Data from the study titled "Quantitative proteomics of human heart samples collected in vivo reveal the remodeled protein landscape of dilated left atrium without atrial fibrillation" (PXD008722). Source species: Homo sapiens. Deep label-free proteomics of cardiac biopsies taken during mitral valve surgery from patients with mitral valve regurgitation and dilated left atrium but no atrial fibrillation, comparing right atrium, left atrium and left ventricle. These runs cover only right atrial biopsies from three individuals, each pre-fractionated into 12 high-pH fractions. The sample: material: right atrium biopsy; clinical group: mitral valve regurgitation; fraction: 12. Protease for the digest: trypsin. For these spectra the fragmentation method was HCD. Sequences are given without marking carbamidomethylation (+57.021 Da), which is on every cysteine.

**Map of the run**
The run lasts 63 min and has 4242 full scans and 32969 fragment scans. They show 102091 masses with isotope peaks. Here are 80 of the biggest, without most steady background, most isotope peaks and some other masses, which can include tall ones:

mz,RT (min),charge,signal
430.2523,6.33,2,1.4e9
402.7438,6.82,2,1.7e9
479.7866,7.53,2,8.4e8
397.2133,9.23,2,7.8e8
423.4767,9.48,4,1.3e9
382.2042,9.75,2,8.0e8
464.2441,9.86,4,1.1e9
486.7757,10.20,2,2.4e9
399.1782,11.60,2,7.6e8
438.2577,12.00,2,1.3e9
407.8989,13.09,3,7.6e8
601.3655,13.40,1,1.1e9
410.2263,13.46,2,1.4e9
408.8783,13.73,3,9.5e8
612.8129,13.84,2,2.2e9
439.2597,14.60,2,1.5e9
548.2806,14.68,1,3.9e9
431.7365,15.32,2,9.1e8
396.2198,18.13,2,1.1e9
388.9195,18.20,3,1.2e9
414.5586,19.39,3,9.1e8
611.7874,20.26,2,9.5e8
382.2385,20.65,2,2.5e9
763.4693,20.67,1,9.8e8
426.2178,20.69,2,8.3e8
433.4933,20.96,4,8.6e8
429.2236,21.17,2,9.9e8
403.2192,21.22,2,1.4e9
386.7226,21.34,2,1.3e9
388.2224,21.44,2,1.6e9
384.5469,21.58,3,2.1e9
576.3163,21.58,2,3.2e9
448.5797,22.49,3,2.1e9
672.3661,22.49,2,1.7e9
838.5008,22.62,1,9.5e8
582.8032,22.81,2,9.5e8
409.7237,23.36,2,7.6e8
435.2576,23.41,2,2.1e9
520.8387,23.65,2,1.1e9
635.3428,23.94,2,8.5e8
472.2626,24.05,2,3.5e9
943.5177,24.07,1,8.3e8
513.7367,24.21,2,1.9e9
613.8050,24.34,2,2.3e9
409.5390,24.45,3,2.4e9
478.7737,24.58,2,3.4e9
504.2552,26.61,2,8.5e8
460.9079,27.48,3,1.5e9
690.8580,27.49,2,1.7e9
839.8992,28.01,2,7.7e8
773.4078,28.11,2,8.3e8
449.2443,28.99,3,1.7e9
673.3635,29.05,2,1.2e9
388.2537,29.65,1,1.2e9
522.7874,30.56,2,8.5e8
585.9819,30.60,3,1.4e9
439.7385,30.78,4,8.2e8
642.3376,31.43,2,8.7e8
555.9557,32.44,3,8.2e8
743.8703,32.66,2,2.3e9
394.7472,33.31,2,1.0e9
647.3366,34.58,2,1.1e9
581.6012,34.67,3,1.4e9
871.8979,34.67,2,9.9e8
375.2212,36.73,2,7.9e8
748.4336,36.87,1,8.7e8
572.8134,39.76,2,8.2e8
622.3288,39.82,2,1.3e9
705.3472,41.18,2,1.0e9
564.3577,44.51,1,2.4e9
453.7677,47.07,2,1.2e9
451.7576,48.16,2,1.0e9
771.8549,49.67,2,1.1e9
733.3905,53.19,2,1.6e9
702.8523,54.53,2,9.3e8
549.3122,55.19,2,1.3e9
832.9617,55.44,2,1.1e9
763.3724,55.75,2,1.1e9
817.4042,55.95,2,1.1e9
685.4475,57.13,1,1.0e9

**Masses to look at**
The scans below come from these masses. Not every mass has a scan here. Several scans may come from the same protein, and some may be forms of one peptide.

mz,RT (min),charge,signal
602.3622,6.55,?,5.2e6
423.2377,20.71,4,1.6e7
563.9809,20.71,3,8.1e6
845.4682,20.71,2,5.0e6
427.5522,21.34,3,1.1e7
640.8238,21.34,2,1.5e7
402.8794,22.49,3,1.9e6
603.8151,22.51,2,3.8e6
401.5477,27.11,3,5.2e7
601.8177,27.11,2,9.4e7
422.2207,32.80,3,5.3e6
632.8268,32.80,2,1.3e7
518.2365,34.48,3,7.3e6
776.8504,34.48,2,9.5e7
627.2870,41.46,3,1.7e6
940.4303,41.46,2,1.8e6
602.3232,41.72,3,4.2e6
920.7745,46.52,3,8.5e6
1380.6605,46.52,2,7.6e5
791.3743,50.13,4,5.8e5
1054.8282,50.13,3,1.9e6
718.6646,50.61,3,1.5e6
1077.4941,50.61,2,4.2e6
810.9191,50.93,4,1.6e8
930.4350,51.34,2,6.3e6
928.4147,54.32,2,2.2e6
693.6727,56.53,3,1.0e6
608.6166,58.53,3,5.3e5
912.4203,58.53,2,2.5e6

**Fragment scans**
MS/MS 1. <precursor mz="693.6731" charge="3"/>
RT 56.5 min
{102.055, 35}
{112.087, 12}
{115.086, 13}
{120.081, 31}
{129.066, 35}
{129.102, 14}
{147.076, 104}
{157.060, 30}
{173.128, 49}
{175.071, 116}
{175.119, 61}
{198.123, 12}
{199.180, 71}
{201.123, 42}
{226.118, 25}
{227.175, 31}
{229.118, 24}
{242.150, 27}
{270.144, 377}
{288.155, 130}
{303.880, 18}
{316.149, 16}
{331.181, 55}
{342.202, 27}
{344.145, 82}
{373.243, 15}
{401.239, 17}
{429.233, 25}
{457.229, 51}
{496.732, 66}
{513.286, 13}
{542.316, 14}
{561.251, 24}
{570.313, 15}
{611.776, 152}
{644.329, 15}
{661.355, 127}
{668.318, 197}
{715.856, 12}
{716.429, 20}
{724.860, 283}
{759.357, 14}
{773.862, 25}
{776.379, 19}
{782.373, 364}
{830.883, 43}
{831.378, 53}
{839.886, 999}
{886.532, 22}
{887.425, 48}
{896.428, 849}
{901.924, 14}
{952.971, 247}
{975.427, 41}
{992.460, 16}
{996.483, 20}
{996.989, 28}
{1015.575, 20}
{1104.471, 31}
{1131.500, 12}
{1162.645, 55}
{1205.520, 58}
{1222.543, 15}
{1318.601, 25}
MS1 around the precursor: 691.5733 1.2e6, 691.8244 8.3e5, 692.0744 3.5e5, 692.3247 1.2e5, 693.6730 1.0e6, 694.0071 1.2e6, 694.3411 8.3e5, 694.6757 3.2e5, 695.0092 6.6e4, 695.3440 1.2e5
Candidates:
* SSLLDDLLTESEDMAQRR, very strong
From: Dynamin-1-like protein (DNM1L, O00429)
Fragment assignments:
102.055 → imm(E)
112.087 → imm(R-NH3)
147.076 → a2
157.060 → b2-H2O
173.128 → int SL-CO
175.071 → b2
175.119 → y1
199.180 → int LL-CO
201.123 → int SL
227.175 → int LL
229.118 → int LD
270.144 → b3-H2O
288.155 → b3
331.181 → y5++
342.202 → int LLD
344.145 → int LDD
373.243 → a4
401.239 → b4
429.233 → int SLLD
457.229 → int LLDD
496.732 → y8++
513.286 → y4-NH3
561.251 → y9++
611.776 → y10++
644.329 → y5-NH3
661.355 → y5
668.318 → y11++
715.856 → y12-H2O++
724.860 → y12++
759.357 → y6-NH3
773.862 → y13-NH3++
776.379 → y6
782.373 → y13++
830.883 → y14-H2O++
831.378 → y14-NH3++
839.886 → y14++
896.428 → y15++
952.971 → y16++
975.427 → y8-NH3
992.460 → y8
996.483 → y17++
996.989 → y17++ 13C
1104.471 → y9-NH3
1205.520 → y10-NH3
1222.543 → y10
1318.601 → y11-NH3

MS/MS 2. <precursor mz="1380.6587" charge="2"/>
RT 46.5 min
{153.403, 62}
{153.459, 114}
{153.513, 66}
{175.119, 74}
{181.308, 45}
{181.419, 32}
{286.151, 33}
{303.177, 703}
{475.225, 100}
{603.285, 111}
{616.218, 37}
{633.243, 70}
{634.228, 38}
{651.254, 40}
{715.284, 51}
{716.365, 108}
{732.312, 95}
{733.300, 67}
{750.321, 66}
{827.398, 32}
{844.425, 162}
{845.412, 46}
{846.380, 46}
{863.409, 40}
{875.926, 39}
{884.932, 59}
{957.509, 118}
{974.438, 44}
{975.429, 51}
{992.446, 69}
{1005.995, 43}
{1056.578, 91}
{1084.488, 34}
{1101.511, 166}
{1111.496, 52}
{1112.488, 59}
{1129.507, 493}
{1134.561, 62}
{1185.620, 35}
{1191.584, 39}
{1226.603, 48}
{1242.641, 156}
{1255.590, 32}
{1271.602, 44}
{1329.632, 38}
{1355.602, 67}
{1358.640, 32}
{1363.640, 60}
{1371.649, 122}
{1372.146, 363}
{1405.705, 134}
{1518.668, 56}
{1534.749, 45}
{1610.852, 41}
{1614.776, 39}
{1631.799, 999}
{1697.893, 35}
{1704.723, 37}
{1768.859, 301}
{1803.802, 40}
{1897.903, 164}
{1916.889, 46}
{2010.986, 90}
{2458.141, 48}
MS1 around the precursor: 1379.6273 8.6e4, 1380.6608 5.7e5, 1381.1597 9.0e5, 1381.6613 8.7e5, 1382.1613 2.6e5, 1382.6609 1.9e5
Candidates:
* FACNGTVIEHPEYGEVIQLQGDQR, very strong
From: Eukaryotic translation initiation factor 1 (EIF1, P41567) (or a close relative)
Fragment assignments:
175.119 → y1
286.151 → y2-NH3
303.177 → y2
475.225 → y4
603.285 → y5
633.243 → b6-H2O
634.228 → b6-NH3
651.254 → b6
716.365 → y6
732.312 → b7-H2O
733.300 → b7-NH3
750.321 → b7
827.398 → y7-NH3
844.425 → y7
846.380 → b8-NH3
863.409 → b8
875.926 → y15-H2O++
884.932 → y15++
957.509 → y8
974.438 → b9-H2O
975.429 → b9-NH3
992.446 → b9
1005.995 → y17++
1056.578 → y9
1101.511 → a10
1111.496 → b10-H2O
1112.488 → b10-NH3
1129.507 → b10
1134.561 → y20++
1185.620 → y10
1191.584 → y21++
1242.641 → y11
1271.602 → y22++
1355.602 → b12
1371.649 → precursor-H2O++
1372.146 → precursor-NH3++
1405.705 → y12
1518.668 → b13
1534.749 → y13
1614.776 → y14-NH3
1631.799 → y14
1704.723 → b15
1768.859 → y15
1803.802 → b16
1897.903 → y16
1916.889 → b17
2010.986 → y17
2458.141 → b22

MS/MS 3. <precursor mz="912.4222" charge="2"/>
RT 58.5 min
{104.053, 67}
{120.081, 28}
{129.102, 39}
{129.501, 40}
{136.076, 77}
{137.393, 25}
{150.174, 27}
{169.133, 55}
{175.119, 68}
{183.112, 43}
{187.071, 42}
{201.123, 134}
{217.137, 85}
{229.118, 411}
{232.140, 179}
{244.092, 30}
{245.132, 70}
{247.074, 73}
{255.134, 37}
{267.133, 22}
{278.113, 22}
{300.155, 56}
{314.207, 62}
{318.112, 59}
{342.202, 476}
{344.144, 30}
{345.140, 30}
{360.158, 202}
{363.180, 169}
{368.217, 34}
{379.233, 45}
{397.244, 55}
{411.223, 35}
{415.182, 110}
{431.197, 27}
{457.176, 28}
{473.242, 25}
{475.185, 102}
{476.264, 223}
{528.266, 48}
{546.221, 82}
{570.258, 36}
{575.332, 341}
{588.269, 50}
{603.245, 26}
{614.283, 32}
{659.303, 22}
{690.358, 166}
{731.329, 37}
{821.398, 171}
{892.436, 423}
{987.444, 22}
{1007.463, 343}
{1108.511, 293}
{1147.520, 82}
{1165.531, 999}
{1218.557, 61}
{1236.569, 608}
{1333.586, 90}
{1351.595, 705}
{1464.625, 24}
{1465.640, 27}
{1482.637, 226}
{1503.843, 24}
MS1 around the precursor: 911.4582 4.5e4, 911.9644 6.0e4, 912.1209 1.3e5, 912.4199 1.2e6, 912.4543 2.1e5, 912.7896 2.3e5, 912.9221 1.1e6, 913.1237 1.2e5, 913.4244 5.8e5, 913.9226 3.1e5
Candidates:
* LDLMDAGTDAMDVLMGR, very strong
From: Dynamin-1-like protein (DNM1L, O00429)
Fragment assignments:
104.053 → imm(M)
175.119 → y1
187.071 → int DA
201.123 → a2
217.137 → int LM-CO
229.118 → b2
232.140 → y2
244.092 → int DAG
245.132 → int LM
247.074 → int MD
314.207 → a3
318.112 → int MDA
342.202 → b3
345.140 → int DAGT
360.158 → int DLM
363.180 → y3
431.197 → int LMDA
473.242 → b4
475.185 → int DLMD
476.264 → y4
570.258 → b5-H2O
575.332 → y5
588.269 → b5
659.303 → b6
690.358 → y6
821.398 → y7
892.436 → y8
1007.463 → y9
1108.511 → y10
1147.520 → y11-H2O
1165.531 → y11
1218.557 → y12-H2O
1236.569 → y12
1333.586 → y13-H2O
1351.595 → y13
1464.625 → y14-H2O
1465.640 → y14-H2O 13C
1482.637 → y14

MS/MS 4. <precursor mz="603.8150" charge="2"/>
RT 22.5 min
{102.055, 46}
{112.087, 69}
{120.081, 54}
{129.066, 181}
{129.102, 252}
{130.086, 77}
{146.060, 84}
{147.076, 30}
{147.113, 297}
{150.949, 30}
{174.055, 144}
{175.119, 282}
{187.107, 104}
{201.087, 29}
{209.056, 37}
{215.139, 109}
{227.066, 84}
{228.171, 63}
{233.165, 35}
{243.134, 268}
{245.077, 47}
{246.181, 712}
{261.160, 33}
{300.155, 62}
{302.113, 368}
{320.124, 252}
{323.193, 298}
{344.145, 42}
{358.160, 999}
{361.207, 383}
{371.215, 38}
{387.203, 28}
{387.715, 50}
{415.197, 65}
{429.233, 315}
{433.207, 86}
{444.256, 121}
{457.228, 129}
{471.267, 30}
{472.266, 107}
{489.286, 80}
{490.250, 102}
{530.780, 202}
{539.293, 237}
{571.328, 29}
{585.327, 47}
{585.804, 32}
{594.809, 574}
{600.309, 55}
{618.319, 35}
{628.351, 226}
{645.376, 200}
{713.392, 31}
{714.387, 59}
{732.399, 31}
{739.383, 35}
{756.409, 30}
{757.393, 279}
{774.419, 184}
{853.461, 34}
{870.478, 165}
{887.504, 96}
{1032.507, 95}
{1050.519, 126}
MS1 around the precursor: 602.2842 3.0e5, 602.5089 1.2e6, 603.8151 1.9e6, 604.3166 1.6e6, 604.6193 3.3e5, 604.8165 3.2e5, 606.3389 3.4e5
Candidates:
* EW[+3.9949]IEGVTGRR, strong
From: Calponin-1 (CNN1, P51911)
Fragment assignments:
102.055 → a1
112.087 → imm(R-NH3)
175.119 → y1
215.139 → int IE-CO
243.134 → int IE
300.155 → int IEG
302.113 → b2-H2O
320.124 → b2
323.193 → y6++
371.215 → y3-NH3
387.715 → y7++
415.197 → b3-H2O
433.207 → b3
444.256 → y8++
472.266 → y4-NH3
489.286 → y4
530.780 → y9-NH3++
539.293 → y9++
571.328 → y5-NH3
594.809 → precursor-H2O++
628.351 → y6-NH3
645.376 → y6
756.409 → y7-H2O
757.393 → y7-NH3
774.419 → y7
870.478 → y8-NH3
887.504 → y8
1032.507 → b9

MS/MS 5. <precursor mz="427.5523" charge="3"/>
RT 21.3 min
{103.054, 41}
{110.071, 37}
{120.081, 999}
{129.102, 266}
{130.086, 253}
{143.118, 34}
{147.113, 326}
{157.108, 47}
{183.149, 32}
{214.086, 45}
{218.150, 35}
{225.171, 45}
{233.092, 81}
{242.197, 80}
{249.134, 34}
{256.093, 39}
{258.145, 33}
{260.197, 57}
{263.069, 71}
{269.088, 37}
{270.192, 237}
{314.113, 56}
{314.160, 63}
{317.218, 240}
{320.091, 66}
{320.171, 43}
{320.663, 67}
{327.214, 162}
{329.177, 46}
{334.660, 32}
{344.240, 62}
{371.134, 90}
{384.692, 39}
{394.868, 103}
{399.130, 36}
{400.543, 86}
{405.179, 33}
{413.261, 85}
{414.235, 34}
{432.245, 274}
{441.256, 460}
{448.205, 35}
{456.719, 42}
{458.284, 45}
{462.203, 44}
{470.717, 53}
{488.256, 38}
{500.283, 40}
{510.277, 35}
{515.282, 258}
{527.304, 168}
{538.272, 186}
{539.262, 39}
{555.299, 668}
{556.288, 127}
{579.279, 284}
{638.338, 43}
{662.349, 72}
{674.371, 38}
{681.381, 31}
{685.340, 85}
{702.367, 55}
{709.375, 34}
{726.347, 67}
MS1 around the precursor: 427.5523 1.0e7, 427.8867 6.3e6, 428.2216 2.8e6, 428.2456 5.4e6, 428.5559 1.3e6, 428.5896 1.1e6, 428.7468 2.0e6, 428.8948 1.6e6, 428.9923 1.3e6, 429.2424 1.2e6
Candidates:
* RIGNNFM[+15.9949]DGLK, very strong
From: Calponin-1 (CNN1, P51911)
Fragment assignments:
120.081 → imm(F)
129.102 → y1-H2O
130.086 → y1-NH3
147.113 → y1
242.197 → a2
260.197 → y2
263.069 → int M[+15.9949]D
270.192 → b2
317.218 → y3
320.091 → int M[+15.9949]DG
327.214 → b3
413.261 → a4
414.235 → y4-H2O
432.245 → y4
441.256 → b4
515.282 → y5-CH4SO
527.304 → a5
538.272 → b5-NH3
555.299 → b5
579.279 → y5
662.349 → y6-CH4SO
674.371 → a6
685.340 → b6-NH3
702.367 → b6
726.347 → y6

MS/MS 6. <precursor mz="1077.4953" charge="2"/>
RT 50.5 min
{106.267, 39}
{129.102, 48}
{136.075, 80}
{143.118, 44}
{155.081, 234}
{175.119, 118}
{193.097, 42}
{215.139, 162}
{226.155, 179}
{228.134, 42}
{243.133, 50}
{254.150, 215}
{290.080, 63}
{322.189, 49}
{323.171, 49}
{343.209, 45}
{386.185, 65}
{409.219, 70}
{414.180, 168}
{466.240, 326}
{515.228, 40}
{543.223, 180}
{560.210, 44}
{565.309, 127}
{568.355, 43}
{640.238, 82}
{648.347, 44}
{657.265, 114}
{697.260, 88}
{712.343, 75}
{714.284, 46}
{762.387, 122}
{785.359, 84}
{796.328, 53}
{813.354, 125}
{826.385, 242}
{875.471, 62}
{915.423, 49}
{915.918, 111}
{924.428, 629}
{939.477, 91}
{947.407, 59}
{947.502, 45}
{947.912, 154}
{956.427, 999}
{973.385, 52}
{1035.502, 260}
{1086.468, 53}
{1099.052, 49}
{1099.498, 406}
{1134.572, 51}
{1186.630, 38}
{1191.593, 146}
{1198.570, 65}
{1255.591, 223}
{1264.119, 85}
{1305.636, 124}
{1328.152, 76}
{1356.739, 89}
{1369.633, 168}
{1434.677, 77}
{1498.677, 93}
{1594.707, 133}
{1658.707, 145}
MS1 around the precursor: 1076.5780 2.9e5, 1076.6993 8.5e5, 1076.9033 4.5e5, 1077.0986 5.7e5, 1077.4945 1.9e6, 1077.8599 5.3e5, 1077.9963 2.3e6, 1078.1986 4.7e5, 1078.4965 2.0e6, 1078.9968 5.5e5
Candidates:
* EIPGVCENGVCINM[+15.9949]VGSFR, very strong
From: Fibrillin-1 (FBN1, P35555)
Fragment assignments:
155.081 → int PG
175.119 → y1
215.139 → a2
228.134 → int IN
243.133 → b2
254.150 → int PGV
290.080 → int CE
322.189 → y2
409.219 → y3
414.180 → int PGVC
466.240 → y4
543.223 → int PGVCE
565.309 → y5
648.347 → y6-CH4SO
657.265 → int PGVCEN
712.343 → y6
762.387 → y7-CH4SO
826.385 → y7
875.471 → y8-CH4SO
939.477 → y8
947.912 → y17-NH3++
1035.502 → y9-CH4SO
1099.498 → y9
1134.572 → y10-CH4SO
1191.593 → y11-CH4SO
1198.570 → y10
1255.591 → y11
1305.636 → y12-CH4SO
1369.633 → y12
1434.677 → y13-CH4SO
1498.677 → y13
1594.707 → y14-CH4SO
1658.707 → y14

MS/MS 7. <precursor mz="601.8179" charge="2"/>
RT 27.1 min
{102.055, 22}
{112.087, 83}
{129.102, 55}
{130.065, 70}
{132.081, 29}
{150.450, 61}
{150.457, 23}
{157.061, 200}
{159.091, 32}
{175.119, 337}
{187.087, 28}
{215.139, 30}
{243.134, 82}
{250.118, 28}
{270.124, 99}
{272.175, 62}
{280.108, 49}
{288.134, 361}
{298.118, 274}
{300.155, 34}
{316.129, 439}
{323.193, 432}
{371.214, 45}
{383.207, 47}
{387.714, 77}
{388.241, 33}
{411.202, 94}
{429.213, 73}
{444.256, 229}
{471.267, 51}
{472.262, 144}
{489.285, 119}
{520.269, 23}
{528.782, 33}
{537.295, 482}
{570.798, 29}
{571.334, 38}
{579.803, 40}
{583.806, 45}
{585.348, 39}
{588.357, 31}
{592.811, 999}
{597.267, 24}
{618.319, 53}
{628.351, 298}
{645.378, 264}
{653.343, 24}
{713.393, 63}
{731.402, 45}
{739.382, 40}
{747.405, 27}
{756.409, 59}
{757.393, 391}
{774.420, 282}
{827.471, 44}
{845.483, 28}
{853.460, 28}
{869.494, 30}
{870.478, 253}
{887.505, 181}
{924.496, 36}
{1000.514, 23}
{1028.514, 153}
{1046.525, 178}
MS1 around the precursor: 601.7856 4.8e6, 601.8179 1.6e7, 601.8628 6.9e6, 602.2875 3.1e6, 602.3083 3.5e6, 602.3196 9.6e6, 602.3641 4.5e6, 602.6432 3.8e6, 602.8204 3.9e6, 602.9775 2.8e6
Relative to scan 4, the neutral mass is about 3.99 Da lighter. The peaks in common include that scan's y1, y4, y6, y6++, y7, y7++, y8 and y8++. Moved by the same mass, divided by the ion's charge: that scan's b2 to 316.129, b3 to 429.213, b9 to 1028.514, y9++ to 537.295.
Candidates:
* EWIEGVTGRR, very strong
From: Calponin-1 (CNN1, P51911)
Fragment assignments:
102.055 → a1
112.087 → imm(R-NH3)
159.091 → imm(W)
175.119 → y1
215.139 → int IE-CO
243.134 → int IE
288.134 → a2
298.118 → b2-H2O
300.155 → int IEG
316.129 → b2
323.193 → y6++
371.214 → y3-NH3
387.714 → y7++
388.241 → y3
411.202 → b3-H2O
429.213 → b3
444.256 → y8++
472.262 → y4-NH3
489.285 → y4
528.782 → y9-NH3++
537.295 → y9++
571.334 → y5-NH3
588.357 → y5
592.811 → precursor-H2O++
597.267 → b5-H2O
628.351 → y6-NH3
645.378 → y6
756.409 → y7-H2O
757.393 → y7-NH3
774.420 → y7
869.494 → y8-H2O
870.478 → y8-NH3
887.505 → y8
1000.514 → a9
1028.514 → b9

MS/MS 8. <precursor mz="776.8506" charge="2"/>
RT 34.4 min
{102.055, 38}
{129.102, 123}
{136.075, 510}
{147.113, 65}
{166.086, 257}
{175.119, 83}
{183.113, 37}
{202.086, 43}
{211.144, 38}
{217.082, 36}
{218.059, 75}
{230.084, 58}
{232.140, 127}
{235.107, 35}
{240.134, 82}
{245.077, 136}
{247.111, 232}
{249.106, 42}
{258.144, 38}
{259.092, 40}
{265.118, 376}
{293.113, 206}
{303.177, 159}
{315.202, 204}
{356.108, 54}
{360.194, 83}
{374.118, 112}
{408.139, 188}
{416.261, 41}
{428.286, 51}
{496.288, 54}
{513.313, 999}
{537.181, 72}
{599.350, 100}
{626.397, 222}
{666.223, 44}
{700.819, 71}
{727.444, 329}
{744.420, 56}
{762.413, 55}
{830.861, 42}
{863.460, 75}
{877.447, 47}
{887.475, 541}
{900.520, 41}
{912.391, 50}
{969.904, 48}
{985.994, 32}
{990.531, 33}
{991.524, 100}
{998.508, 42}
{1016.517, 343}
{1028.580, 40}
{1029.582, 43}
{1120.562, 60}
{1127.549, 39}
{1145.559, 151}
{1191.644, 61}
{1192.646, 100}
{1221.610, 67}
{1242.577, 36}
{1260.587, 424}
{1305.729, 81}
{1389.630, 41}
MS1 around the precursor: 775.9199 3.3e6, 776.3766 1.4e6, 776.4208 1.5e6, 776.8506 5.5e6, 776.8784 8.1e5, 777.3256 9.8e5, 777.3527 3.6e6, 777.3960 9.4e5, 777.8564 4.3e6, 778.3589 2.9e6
Candidates:
* YEDEECTLPIAGR, very strong
From: Fibrillin-1 (FBN1, P35555)
Fragment assignments:
102.055 → imm(E)
136.075 → imm(Y)
175.119 → y1
211.144 → int LP
217.082 → int ED-CO
232.140 → y2
245.077 → int ED
259.092 → int EE
265.118 → a2
293.113 → b2
303.177 → y3
356.108 → int EDE-H2O
374.118 → int EDE
408.139 → b3
416.261 → y4
496.288 → y5-NH3
513.313 → y5
537.181 → b4
626.397 → y6
666.223 → b5
727.444 → y7
887.475 → y8
998.508 → y9-H2O
1016.517 → y9
1127.549 → y10-H2O
1145.559 → y10
1242.577 → y11-H2O
1260.587 → y11
1389.630 → y12

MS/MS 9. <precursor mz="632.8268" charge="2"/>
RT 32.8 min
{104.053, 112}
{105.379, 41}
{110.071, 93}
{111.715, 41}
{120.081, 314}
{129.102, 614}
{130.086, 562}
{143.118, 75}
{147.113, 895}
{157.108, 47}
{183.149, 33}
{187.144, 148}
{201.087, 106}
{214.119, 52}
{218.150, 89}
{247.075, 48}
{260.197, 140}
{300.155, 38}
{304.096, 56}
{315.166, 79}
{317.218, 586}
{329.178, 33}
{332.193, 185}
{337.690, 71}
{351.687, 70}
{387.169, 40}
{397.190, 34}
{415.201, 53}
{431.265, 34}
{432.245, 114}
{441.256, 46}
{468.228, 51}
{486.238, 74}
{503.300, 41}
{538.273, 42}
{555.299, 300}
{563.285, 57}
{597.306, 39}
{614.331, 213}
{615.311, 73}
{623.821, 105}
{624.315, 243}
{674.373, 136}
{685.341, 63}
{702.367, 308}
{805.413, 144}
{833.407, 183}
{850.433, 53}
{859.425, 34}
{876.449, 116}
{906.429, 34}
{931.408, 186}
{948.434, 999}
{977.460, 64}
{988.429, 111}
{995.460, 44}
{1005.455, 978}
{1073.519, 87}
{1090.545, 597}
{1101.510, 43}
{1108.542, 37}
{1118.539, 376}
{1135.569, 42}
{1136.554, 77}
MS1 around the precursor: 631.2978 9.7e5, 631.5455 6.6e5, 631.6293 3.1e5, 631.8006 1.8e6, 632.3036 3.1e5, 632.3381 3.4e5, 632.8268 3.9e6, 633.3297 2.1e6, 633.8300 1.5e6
Compared with scan 5, the neutral mass is about 16.00 Da lighter. Shared peaks include scan 5's b4, b5, b6, y1, y2, y3 and y4. Moved by the same mass: that scan's y5 to 563.285.
Candidates:
* RIGNNFMDGLK, very strong
From: Calponin-1 (CNN1, P51911)
Fragment assignments:
104.053 → imm(M)
120.081 → imm(F)
129.102 → y1-H2O
130.086 → y1-NH3
147.113 → y1
247.075 → int MD
260.197 → y2
304.096 → int MDG
317.218 → y3
351.687 → b6++
432.245 → y4
441.256 → b4
538.273 → b5-NH3
555.299 → b5
563.285 → y5
623.821 → precursor-H2O++
624.315 → precursor-NH3++
674.373 → a6
685.341 → b6-NH3
702.367 → b6
805.413 → a7
833.407 → b7
931.408 → b8-NH3
948.434 → b8
977.460 → a9
988.429 → b9-NH3
995.460 → y9
1005.455 → b9
1090.545 → a10
1101.510 → b10-NH3
1108.542 → y10
1118.539 → b10

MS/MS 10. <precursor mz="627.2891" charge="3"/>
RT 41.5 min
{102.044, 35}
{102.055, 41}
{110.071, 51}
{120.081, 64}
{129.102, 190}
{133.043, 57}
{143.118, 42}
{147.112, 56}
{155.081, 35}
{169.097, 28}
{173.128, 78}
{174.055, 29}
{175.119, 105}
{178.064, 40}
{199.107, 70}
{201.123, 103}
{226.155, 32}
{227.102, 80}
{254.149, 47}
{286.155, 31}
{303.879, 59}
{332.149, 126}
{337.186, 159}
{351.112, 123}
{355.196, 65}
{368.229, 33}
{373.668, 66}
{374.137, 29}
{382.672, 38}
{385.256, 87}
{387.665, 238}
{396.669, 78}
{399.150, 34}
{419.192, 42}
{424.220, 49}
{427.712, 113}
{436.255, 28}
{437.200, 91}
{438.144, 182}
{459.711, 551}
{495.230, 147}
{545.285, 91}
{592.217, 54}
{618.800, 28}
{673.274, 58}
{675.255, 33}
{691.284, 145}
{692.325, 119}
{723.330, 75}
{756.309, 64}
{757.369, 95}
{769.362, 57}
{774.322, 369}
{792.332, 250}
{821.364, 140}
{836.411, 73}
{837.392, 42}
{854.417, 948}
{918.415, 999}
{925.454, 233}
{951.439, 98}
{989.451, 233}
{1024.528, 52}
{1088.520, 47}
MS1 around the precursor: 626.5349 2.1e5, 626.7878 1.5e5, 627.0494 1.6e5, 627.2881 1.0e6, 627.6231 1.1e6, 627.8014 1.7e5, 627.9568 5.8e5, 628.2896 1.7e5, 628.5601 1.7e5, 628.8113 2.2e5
Candidates:
* CW[+3.9949]SPGVTVAPEM[+15.9949]CPIR, strong
From: Fibrillin-1 (FBN1, P35555)
Fragment assignments:
102.055 → imm(E)
133.043 → a1
155.081 → int PG
169.097 → int AP
173.128 → int VT-CO
175.119 → y1
199.107 → int PE-CO
201.123 → int VT
227.102 → int PE
254.149 → int PGV
351.112 → b2
355.196 → int PGVT
368.229 → y3-NH3
374.137 → int PEM[+15.9949]
385.256 → y3
427.712 → y7-CH4SO++
438.144 → b3
459.711 → y7++
495.230 → y8++
545.285 → y4
592.217 → b5
673.274 → b6-H2O
691.284 → b6
692.325 → y5
757.369 → y6-CH4SO
774.322 → b7-H2O
792.332 → b7
821.364 → y6
854.417 → y7-CH4SO
918.415 → y7
925.454 → y8-CH4SO
989.451 → y8
1024.528 → y9-CH4SO
1088.520 → y9

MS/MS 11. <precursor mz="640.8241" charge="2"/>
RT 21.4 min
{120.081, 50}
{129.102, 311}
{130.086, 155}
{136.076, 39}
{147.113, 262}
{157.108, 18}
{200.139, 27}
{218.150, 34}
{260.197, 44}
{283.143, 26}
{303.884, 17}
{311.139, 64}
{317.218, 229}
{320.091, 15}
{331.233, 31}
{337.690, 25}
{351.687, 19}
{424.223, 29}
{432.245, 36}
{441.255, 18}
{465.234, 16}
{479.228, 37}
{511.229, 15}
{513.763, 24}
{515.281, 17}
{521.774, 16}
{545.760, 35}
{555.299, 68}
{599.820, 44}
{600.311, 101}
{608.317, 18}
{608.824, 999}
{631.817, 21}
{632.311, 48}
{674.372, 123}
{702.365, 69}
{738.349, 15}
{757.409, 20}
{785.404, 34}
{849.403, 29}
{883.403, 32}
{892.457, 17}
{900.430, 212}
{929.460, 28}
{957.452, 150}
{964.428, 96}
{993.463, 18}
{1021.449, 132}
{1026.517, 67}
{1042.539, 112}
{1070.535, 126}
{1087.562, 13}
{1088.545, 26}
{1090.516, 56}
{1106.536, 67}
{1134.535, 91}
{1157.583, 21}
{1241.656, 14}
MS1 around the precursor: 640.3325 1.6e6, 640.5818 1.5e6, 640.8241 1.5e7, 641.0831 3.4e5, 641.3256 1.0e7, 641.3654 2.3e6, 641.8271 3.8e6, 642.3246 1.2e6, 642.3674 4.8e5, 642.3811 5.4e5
Same neutral mass as scan 5, at another charge and at about the same time. Shared peaks include scan 5's b4, b5, b6, y1, y2, y3 and y4.
Candidates:
* RIGNNFM[+15.9949]DGLK, very strong
From: Calponin-1 (CNN1, P51911)
Fragment assignments:
120.081 → imm(F)
129.102 → y1-H2O
130.086 → y1-NH3
147.113 → y1
260.197 → y2
317.218 → y3
320.091 → int M[+15.9949]DG
351.687 → b6++
432.245 → y4
441.255 → b4
511.229 → b9++
515.281 → y5-CH4SO
555.299 → b5
608.824 → precursor-CH4SO++
631.817 → precursor-H2O++
632.311 → precursor-NH3++
674.372 → a6
702.365 → b6
785.404 → b7-CH4SO
849.403 → b7
900.430 → b8-CH4SO
957.452 → b9-CH4SO
964.428 → b8
1021.449 → b9
1070.535 → b10-CH4SO
1106.536 → y10-H2O
1134.535 → b10

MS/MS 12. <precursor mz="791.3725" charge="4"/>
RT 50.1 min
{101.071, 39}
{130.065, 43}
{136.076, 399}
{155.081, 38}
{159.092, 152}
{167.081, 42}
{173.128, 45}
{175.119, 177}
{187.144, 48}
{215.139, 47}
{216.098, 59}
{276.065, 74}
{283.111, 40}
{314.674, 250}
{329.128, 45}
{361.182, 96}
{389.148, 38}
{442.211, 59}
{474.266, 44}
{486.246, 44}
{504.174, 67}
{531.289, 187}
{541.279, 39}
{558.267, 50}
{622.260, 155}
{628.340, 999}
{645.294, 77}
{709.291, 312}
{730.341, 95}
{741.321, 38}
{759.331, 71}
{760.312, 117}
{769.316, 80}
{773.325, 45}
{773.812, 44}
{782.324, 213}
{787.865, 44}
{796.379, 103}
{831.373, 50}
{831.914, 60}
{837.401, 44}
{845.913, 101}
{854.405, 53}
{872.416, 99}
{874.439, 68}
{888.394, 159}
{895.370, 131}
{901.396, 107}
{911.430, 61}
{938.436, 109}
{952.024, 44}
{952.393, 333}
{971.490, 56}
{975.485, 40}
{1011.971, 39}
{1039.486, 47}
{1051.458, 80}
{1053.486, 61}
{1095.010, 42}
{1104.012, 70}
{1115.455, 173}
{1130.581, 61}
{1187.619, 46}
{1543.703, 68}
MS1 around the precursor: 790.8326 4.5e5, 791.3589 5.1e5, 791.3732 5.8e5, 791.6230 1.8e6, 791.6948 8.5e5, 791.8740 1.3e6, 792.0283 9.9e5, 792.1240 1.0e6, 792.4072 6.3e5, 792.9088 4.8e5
Candidates:
* CDIDIRKDLYANNVMSGGTTM[+15.9949]YPGIADR, very strong
From: Actin, alpha skeletal muscle (ACTA1, P68133)
Fragment assignments:
136.076 → imm(Y)
155.081 → int PG
175.119 → y1
216.098 → int GGT
276.065 → b2
314.674 → y6++
361.182 → y3
389.148 → b3
474.266 → y4
504.174 → b4
531.289 → y5
628.340 → y6
787.865 → b13-NH3++
796.379 → b13++
837.401 → b14-NH3++
845.913 → b14++
874.439 → y8-CH4SO
911.430 → b15++
938.436 → y8
975.485 → y9-CH4SO
1011.971 → b18++
1039.486 → y9
1053.486 → b19-H2O++
1104.012 → b20-H2O++

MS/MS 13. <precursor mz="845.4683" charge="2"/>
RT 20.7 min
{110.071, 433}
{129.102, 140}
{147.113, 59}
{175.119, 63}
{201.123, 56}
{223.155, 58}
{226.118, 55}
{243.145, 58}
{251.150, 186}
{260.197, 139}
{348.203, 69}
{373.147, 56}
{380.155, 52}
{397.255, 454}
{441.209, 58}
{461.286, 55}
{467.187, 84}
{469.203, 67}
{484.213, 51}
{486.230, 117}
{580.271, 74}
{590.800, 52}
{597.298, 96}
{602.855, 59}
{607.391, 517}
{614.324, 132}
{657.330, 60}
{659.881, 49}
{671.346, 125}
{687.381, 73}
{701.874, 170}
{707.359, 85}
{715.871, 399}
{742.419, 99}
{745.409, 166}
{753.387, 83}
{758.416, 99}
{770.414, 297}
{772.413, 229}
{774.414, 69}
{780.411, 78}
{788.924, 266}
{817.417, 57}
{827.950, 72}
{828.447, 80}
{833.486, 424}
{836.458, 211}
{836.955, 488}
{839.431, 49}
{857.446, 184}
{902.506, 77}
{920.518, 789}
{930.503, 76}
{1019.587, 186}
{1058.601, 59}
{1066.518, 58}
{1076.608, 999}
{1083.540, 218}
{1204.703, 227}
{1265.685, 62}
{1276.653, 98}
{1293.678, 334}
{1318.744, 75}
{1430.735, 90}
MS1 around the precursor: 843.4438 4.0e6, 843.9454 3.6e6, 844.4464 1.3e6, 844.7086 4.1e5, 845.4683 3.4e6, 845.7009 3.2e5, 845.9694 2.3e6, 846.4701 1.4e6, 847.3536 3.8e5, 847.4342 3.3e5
Candidates:
* ISGNNKGVSPEPIHLK, very strong
From: Dynamin-1-like protein (DNM1L, O00429)
Fragment assignments:
110.071 → imm(H)
129.102 → y1-H2O
147.113 → y1
201.123 → b2
223.155 → int IH-CO
243.145 → int NK
251.150 → int IH
260.197 → y2
348.203 → int PIH
373.147 → int SGNN
397.255 → y3
461.286 → int PIHL
469.203 → b5-NH3
486.230 → b5
590.800 → b12++
597.298 → b6-NH3
602.855 → y11++
607.391 → y5
614.324 → b6
659.881 → y12++
671.346 → b7
687.381 → int PEPIHL
707.359 → b14-NH3++
715.871 → b14++
742.419 → a8
745.409 → y14++
753.387 → b8-NH3
770.414 → b8
772.413 → b15++
780.411 → y15-NH3++
788.924 → y15++
833.486 → y7
836.458 → precursor-H2O++
836.955 → precursor-NH3++
839.431 → b9-H2O
857.446 → b9
902.506 → y8-H2O
920.518 → y8
1019.587 → y9
1058.601 → y10-H2O
1066.518 → b11-NH3
1076.608 → y10
1083.540 → b11
1204.703 → y11
1265.685 → a13
1276.653 → b13-NH3
1293.678 → b13
1318.744 → y12
1430.735 → b14

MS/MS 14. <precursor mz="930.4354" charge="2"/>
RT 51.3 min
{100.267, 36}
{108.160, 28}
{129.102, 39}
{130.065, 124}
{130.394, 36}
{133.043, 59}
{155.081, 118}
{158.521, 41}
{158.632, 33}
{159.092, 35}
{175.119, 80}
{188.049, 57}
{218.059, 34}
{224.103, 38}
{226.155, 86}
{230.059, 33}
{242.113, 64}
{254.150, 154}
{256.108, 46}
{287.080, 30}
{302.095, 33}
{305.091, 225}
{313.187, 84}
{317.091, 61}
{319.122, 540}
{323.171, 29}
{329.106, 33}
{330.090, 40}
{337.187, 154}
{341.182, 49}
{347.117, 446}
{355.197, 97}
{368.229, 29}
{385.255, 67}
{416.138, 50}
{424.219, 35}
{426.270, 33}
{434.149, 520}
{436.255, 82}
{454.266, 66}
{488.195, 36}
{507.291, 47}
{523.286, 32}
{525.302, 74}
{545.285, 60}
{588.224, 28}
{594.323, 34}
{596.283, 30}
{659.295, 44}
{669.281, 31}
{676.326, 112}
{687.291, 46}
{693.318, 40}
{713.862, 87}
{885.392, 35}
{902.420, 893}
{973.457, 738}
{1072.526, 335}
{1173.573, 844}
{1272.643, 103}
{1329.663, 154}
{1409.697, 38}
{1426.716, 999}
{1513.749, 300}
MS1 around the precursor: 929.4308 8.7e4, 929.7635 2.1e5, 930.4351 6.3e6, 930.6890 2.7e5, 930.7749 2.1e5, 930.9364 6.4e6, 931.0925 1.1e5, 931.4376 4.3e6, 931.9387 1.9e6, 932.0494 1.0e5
Against scan 10, the neutral mass is about 19.99 Da lighter. Shared peaks include that scan's y1, y3 and y4.
Candidates:
* CWSPGVTVAPEMCPIR, very strong
From: Fibrillin-1 (FBN1, P35555)
Fragment assignments:
133.043 → a1
155.081 → int PG
159.092 → imm(W)
175.119 → y1
224.103 → int SPG-H2O
242.113 → int SPG
254.150 → int PGV
319.122 → a2
329.106 → b2-H2O
341.182 → int SPGV
347.117 → b2
355.197 → int PGVT
368.229 → y3-NH3
385.255 → y3
416.138 → b3-H2O
434.149 → b3
454.266 → int PGVTV
525.302 → int PGVTVA
545.285 → y4
588.224 → b5
659.295 → y5-NH3
669.281 → b6-H2O
676.326 → y5
687.291 → b6
713.862 → y13++
885.392 → y7-NH3
902.420 → y7
973.457 → y8
1072.526 → y9
1173.573 → y10
1272.643 → y11
1329.663 → y12
1409.697 → y13-NH3
1426.716 → y13
1513.749 → y14

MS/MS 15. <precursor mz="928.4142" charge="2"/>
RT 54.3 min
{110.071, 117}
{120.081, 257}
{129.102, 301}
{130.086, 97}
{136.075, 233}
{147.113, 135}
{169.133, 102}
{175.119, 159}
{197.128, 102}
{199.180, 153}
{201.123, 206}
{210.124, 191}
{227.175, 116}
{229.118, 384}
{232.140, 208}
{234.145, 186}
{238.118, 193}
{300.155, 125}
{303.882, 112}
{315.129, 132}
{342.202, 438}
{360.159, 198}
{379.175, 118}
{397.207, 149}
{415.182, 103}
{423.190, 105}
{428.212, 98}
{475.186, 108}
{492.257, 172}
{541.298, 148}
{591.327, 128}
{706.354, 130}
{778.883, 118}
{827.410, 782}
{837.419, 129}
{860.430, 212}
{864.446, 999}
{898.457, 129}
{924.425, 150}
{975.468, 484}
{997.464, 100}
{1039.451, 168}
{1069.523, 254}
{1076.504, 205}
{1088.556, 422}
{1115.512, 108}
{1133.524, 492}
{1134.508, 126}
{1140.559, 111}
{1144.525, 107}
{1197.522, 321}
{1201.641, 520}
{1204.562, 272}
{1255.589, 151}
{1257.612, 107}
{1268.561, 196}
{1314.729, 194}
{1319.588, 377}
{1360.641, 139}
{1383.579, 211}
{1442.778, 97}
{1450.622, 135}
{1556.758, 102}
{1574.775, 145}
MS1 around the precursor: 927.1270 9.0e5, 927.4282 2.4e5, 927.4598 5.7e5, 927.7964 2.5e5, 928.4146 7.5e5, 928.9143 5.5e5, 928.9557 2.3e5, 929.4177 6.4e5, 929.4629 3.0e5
Against scan 3, the neutral mass is about 31.98 Da heavier. Shared peaks include that scan's b2, b3, y1 and y2. Moved by the same mass: that scan's y8 to 924.425, y9 to 1039.451, y11 to 1197.522, y12 to 1268.561, y13 to 1383.579.
Candidates:
* LDLMDAGTDAM[+15.9949]DVLM[+15.9949]GR, very strong
From: Dynamin-1-like protein (DNM1L, O00429)
Fragment assignments:
175.119 → y1
201.123 → a2
229.118 → b2
232.140 → y2
342.202 → b3
360.159 → int DLM
379.175 → y3
475.186 → int DLMD
492.257 → y4
591.327 → y5
706.354 → y6
860.430 → y8-CH4SO
924.425 → y8
1039.451 → y9
1076.504 → y10-CH4SO
1133.524 → y11-CH4SO
1197.522 → y11
1204.562 → y12-CH4SO
1268.561 → y12
1319.588 → y13-CH4SO
1383.579 → y13
1450.622 → y14-CH4SO

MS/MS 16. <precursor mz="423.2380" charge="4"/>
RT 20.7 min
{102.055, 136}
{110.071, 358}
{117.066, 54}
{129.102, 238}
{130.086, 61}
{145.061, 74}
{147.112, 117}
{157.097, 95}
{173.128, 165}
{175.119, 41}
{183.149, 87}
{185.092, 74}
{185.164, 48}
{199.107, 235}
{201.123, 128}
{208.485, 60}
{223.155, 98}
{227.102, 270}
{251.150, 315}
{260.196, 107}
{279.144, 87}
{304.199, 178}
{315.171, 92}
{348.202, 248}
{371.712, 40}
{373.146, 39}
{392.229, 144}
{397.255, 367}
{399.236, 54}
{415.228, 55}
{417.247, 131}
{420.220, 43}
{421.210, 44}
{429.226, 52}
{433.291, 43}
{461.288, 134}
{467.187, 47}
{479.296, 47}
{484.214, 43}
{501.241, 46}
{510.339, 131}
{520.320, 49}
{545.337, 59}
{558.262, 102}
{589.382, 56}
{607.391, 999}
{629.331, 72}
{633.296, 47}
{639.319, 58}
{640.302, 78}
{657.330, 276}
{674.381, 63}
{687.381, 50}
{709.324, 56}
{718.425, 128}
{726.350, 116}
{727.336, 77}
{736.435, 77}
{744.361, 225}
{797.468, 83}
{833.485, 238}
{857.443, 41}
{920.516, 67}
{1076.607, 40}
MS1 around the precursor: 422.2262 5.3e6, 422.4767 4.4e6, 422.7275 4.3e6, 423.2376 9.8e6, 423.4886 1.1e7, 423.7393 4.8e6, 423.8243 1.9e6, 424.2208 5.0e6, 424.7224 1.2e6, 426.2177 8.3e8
Same neutral mass as scan 13, at another charge and at about the same time. The peaks in common include that scan's b9, y1, y2, y3, y5, y7, y8 and y10.
Candidates:
* ISGNNKGVSPEPIHLK, very strong
From: Dynamin-1-like protein (DNM1L, O00429)
Fragment assignments:
102.055 → imm(E)
110.071 → imm(H)
117.066 → int SG-CO
129.102 → y1-H2O
130.086 → y1-NH3
145.061 → int SG
147.112 → y1
157.097 → int GV
173.128 → a2
185.092 → int SP
199.107 → int PE-CO
201.123 → b2
223.155 → int IH-CO
227.102 → int PE
251.150 → int IH
260.196 → y2
304.199 → y5++
348.202 → int PIH
373.146 → int SGNN
397.255 → y3
399.236 → int NKGV
417.247 → y7++
420.220 → b9-H2O++
429.226 → b9++
461.288 → int PIHL
510.339 → y4
607.391 → y5
687.381 → int PEPIHL
718.425 → y6-H2O
736.435 → y6
833.485 → y7
857.443 → b9
920.516 → y8
1076.607 → y10

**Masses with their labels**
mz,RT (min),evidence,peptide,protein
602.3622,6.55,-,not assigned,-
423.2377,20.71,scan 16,ISGNNKGVSPEPIHLK,DNM1L
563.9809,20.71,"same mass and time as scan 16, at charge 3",ISGNNKGVSPEPIHLK,DNM1L
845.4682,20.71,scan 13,ISGNNKGVSPEPIHLK,DNM1L
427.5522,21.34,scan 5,RIGNNFM[+15.9949]DGLK,CNN1
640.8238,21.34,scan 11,RIGNNFM[+15.9949]DGLK,CNN1
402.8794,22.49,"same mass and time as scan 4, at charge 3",EW[+3.9949]IEGVTGRR,CNN1
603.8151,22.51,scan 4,EW[+3.9949]IEGVTGRR,CNN1
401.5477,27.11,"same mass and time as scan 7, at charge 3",EWIEGVTGRR,CNN1
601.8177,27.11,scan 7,EWIEGVTGRR,CNN1
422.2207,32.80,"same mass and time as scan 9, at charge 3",RIGNNFMDGLK,CNN1
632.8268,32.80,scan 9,RIGNNFMDGLK,CNN1
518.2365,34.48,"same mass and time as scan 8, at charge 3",YEDEECTLPIAGR,FBN1
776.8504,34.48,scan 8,YEDEECTLPIAGR,FBN1
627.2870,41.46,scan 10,CW[+3.9949]SPGVTVAPEM[+15.9949]CPIR,FBN1
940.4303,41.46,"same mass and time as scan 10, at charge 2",CW[+3.9949]SPGVTVAPEM[+15.9949]CPIR,FBN1
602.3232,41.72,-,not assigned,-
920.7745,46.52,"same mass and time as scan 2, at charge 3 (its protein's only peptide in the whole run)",FACNGTVIEHPEYGEVIQLQGDQR,EIF1 (or a close relative) (rests on one peptide)
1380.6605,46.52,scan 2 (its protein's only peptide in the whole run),FACNGTVIEHPEYGEVIQLQGDQR,EIF1 (or a close relative) (rests on one peptide)
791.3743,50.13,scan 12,CDIDIRKDLYANNVMSGGTTM[+15.9949]YPGIADR,ACTA1
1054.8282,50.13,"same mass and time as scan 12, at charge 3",CDIDIRKDLYANNVMSGGTTM[+15.9949]YPGIADR,ACTA1
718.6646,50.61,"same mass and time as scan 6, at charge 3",EIPGVCENGVCINM[+15.9949]VGSFR,FBN1
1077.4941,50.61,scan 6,EIPGVCENGVCINM[+15.9949]VGSFR,FBN1
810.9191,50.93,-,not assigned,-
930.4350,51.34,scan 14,CWSPGVTVAPEMCPIR,FBN1
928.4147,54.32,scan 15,LDLMDAGTDAM[+15.9949]DVLM[+15.9949]GR,DNM1L
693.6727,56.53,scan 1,SSLLDDLLTESEDMAQRR,DNM1L
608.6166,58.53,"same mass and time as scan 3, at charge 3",LDLMDAGTDAMDVLMGR,DNM1L
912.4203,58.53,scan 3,LDLMDAGTDAMDVLMGR,DNM1L

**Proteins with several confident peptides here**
- Scans 1, 3, 13, 15 and 16: 3 peptides of Dynamin-1-like protein (DNM1L, O00429). These scans cover residues 118-133, 217-233 and 693-710 of its 736 residues.
- Scans 4, 5, 7, 9 and 11: 2 peptides of Calponin-1 (CNN1, P51911). These scans cover residues 36-55 of its 297 residues.
- Scans 6, 8, 10 and 14: 3 peptides of Fibrillin-1 (FBN1, P35555). These scans cover residues 365-380, 962-974 and 1772-1790 of its 2871 residues.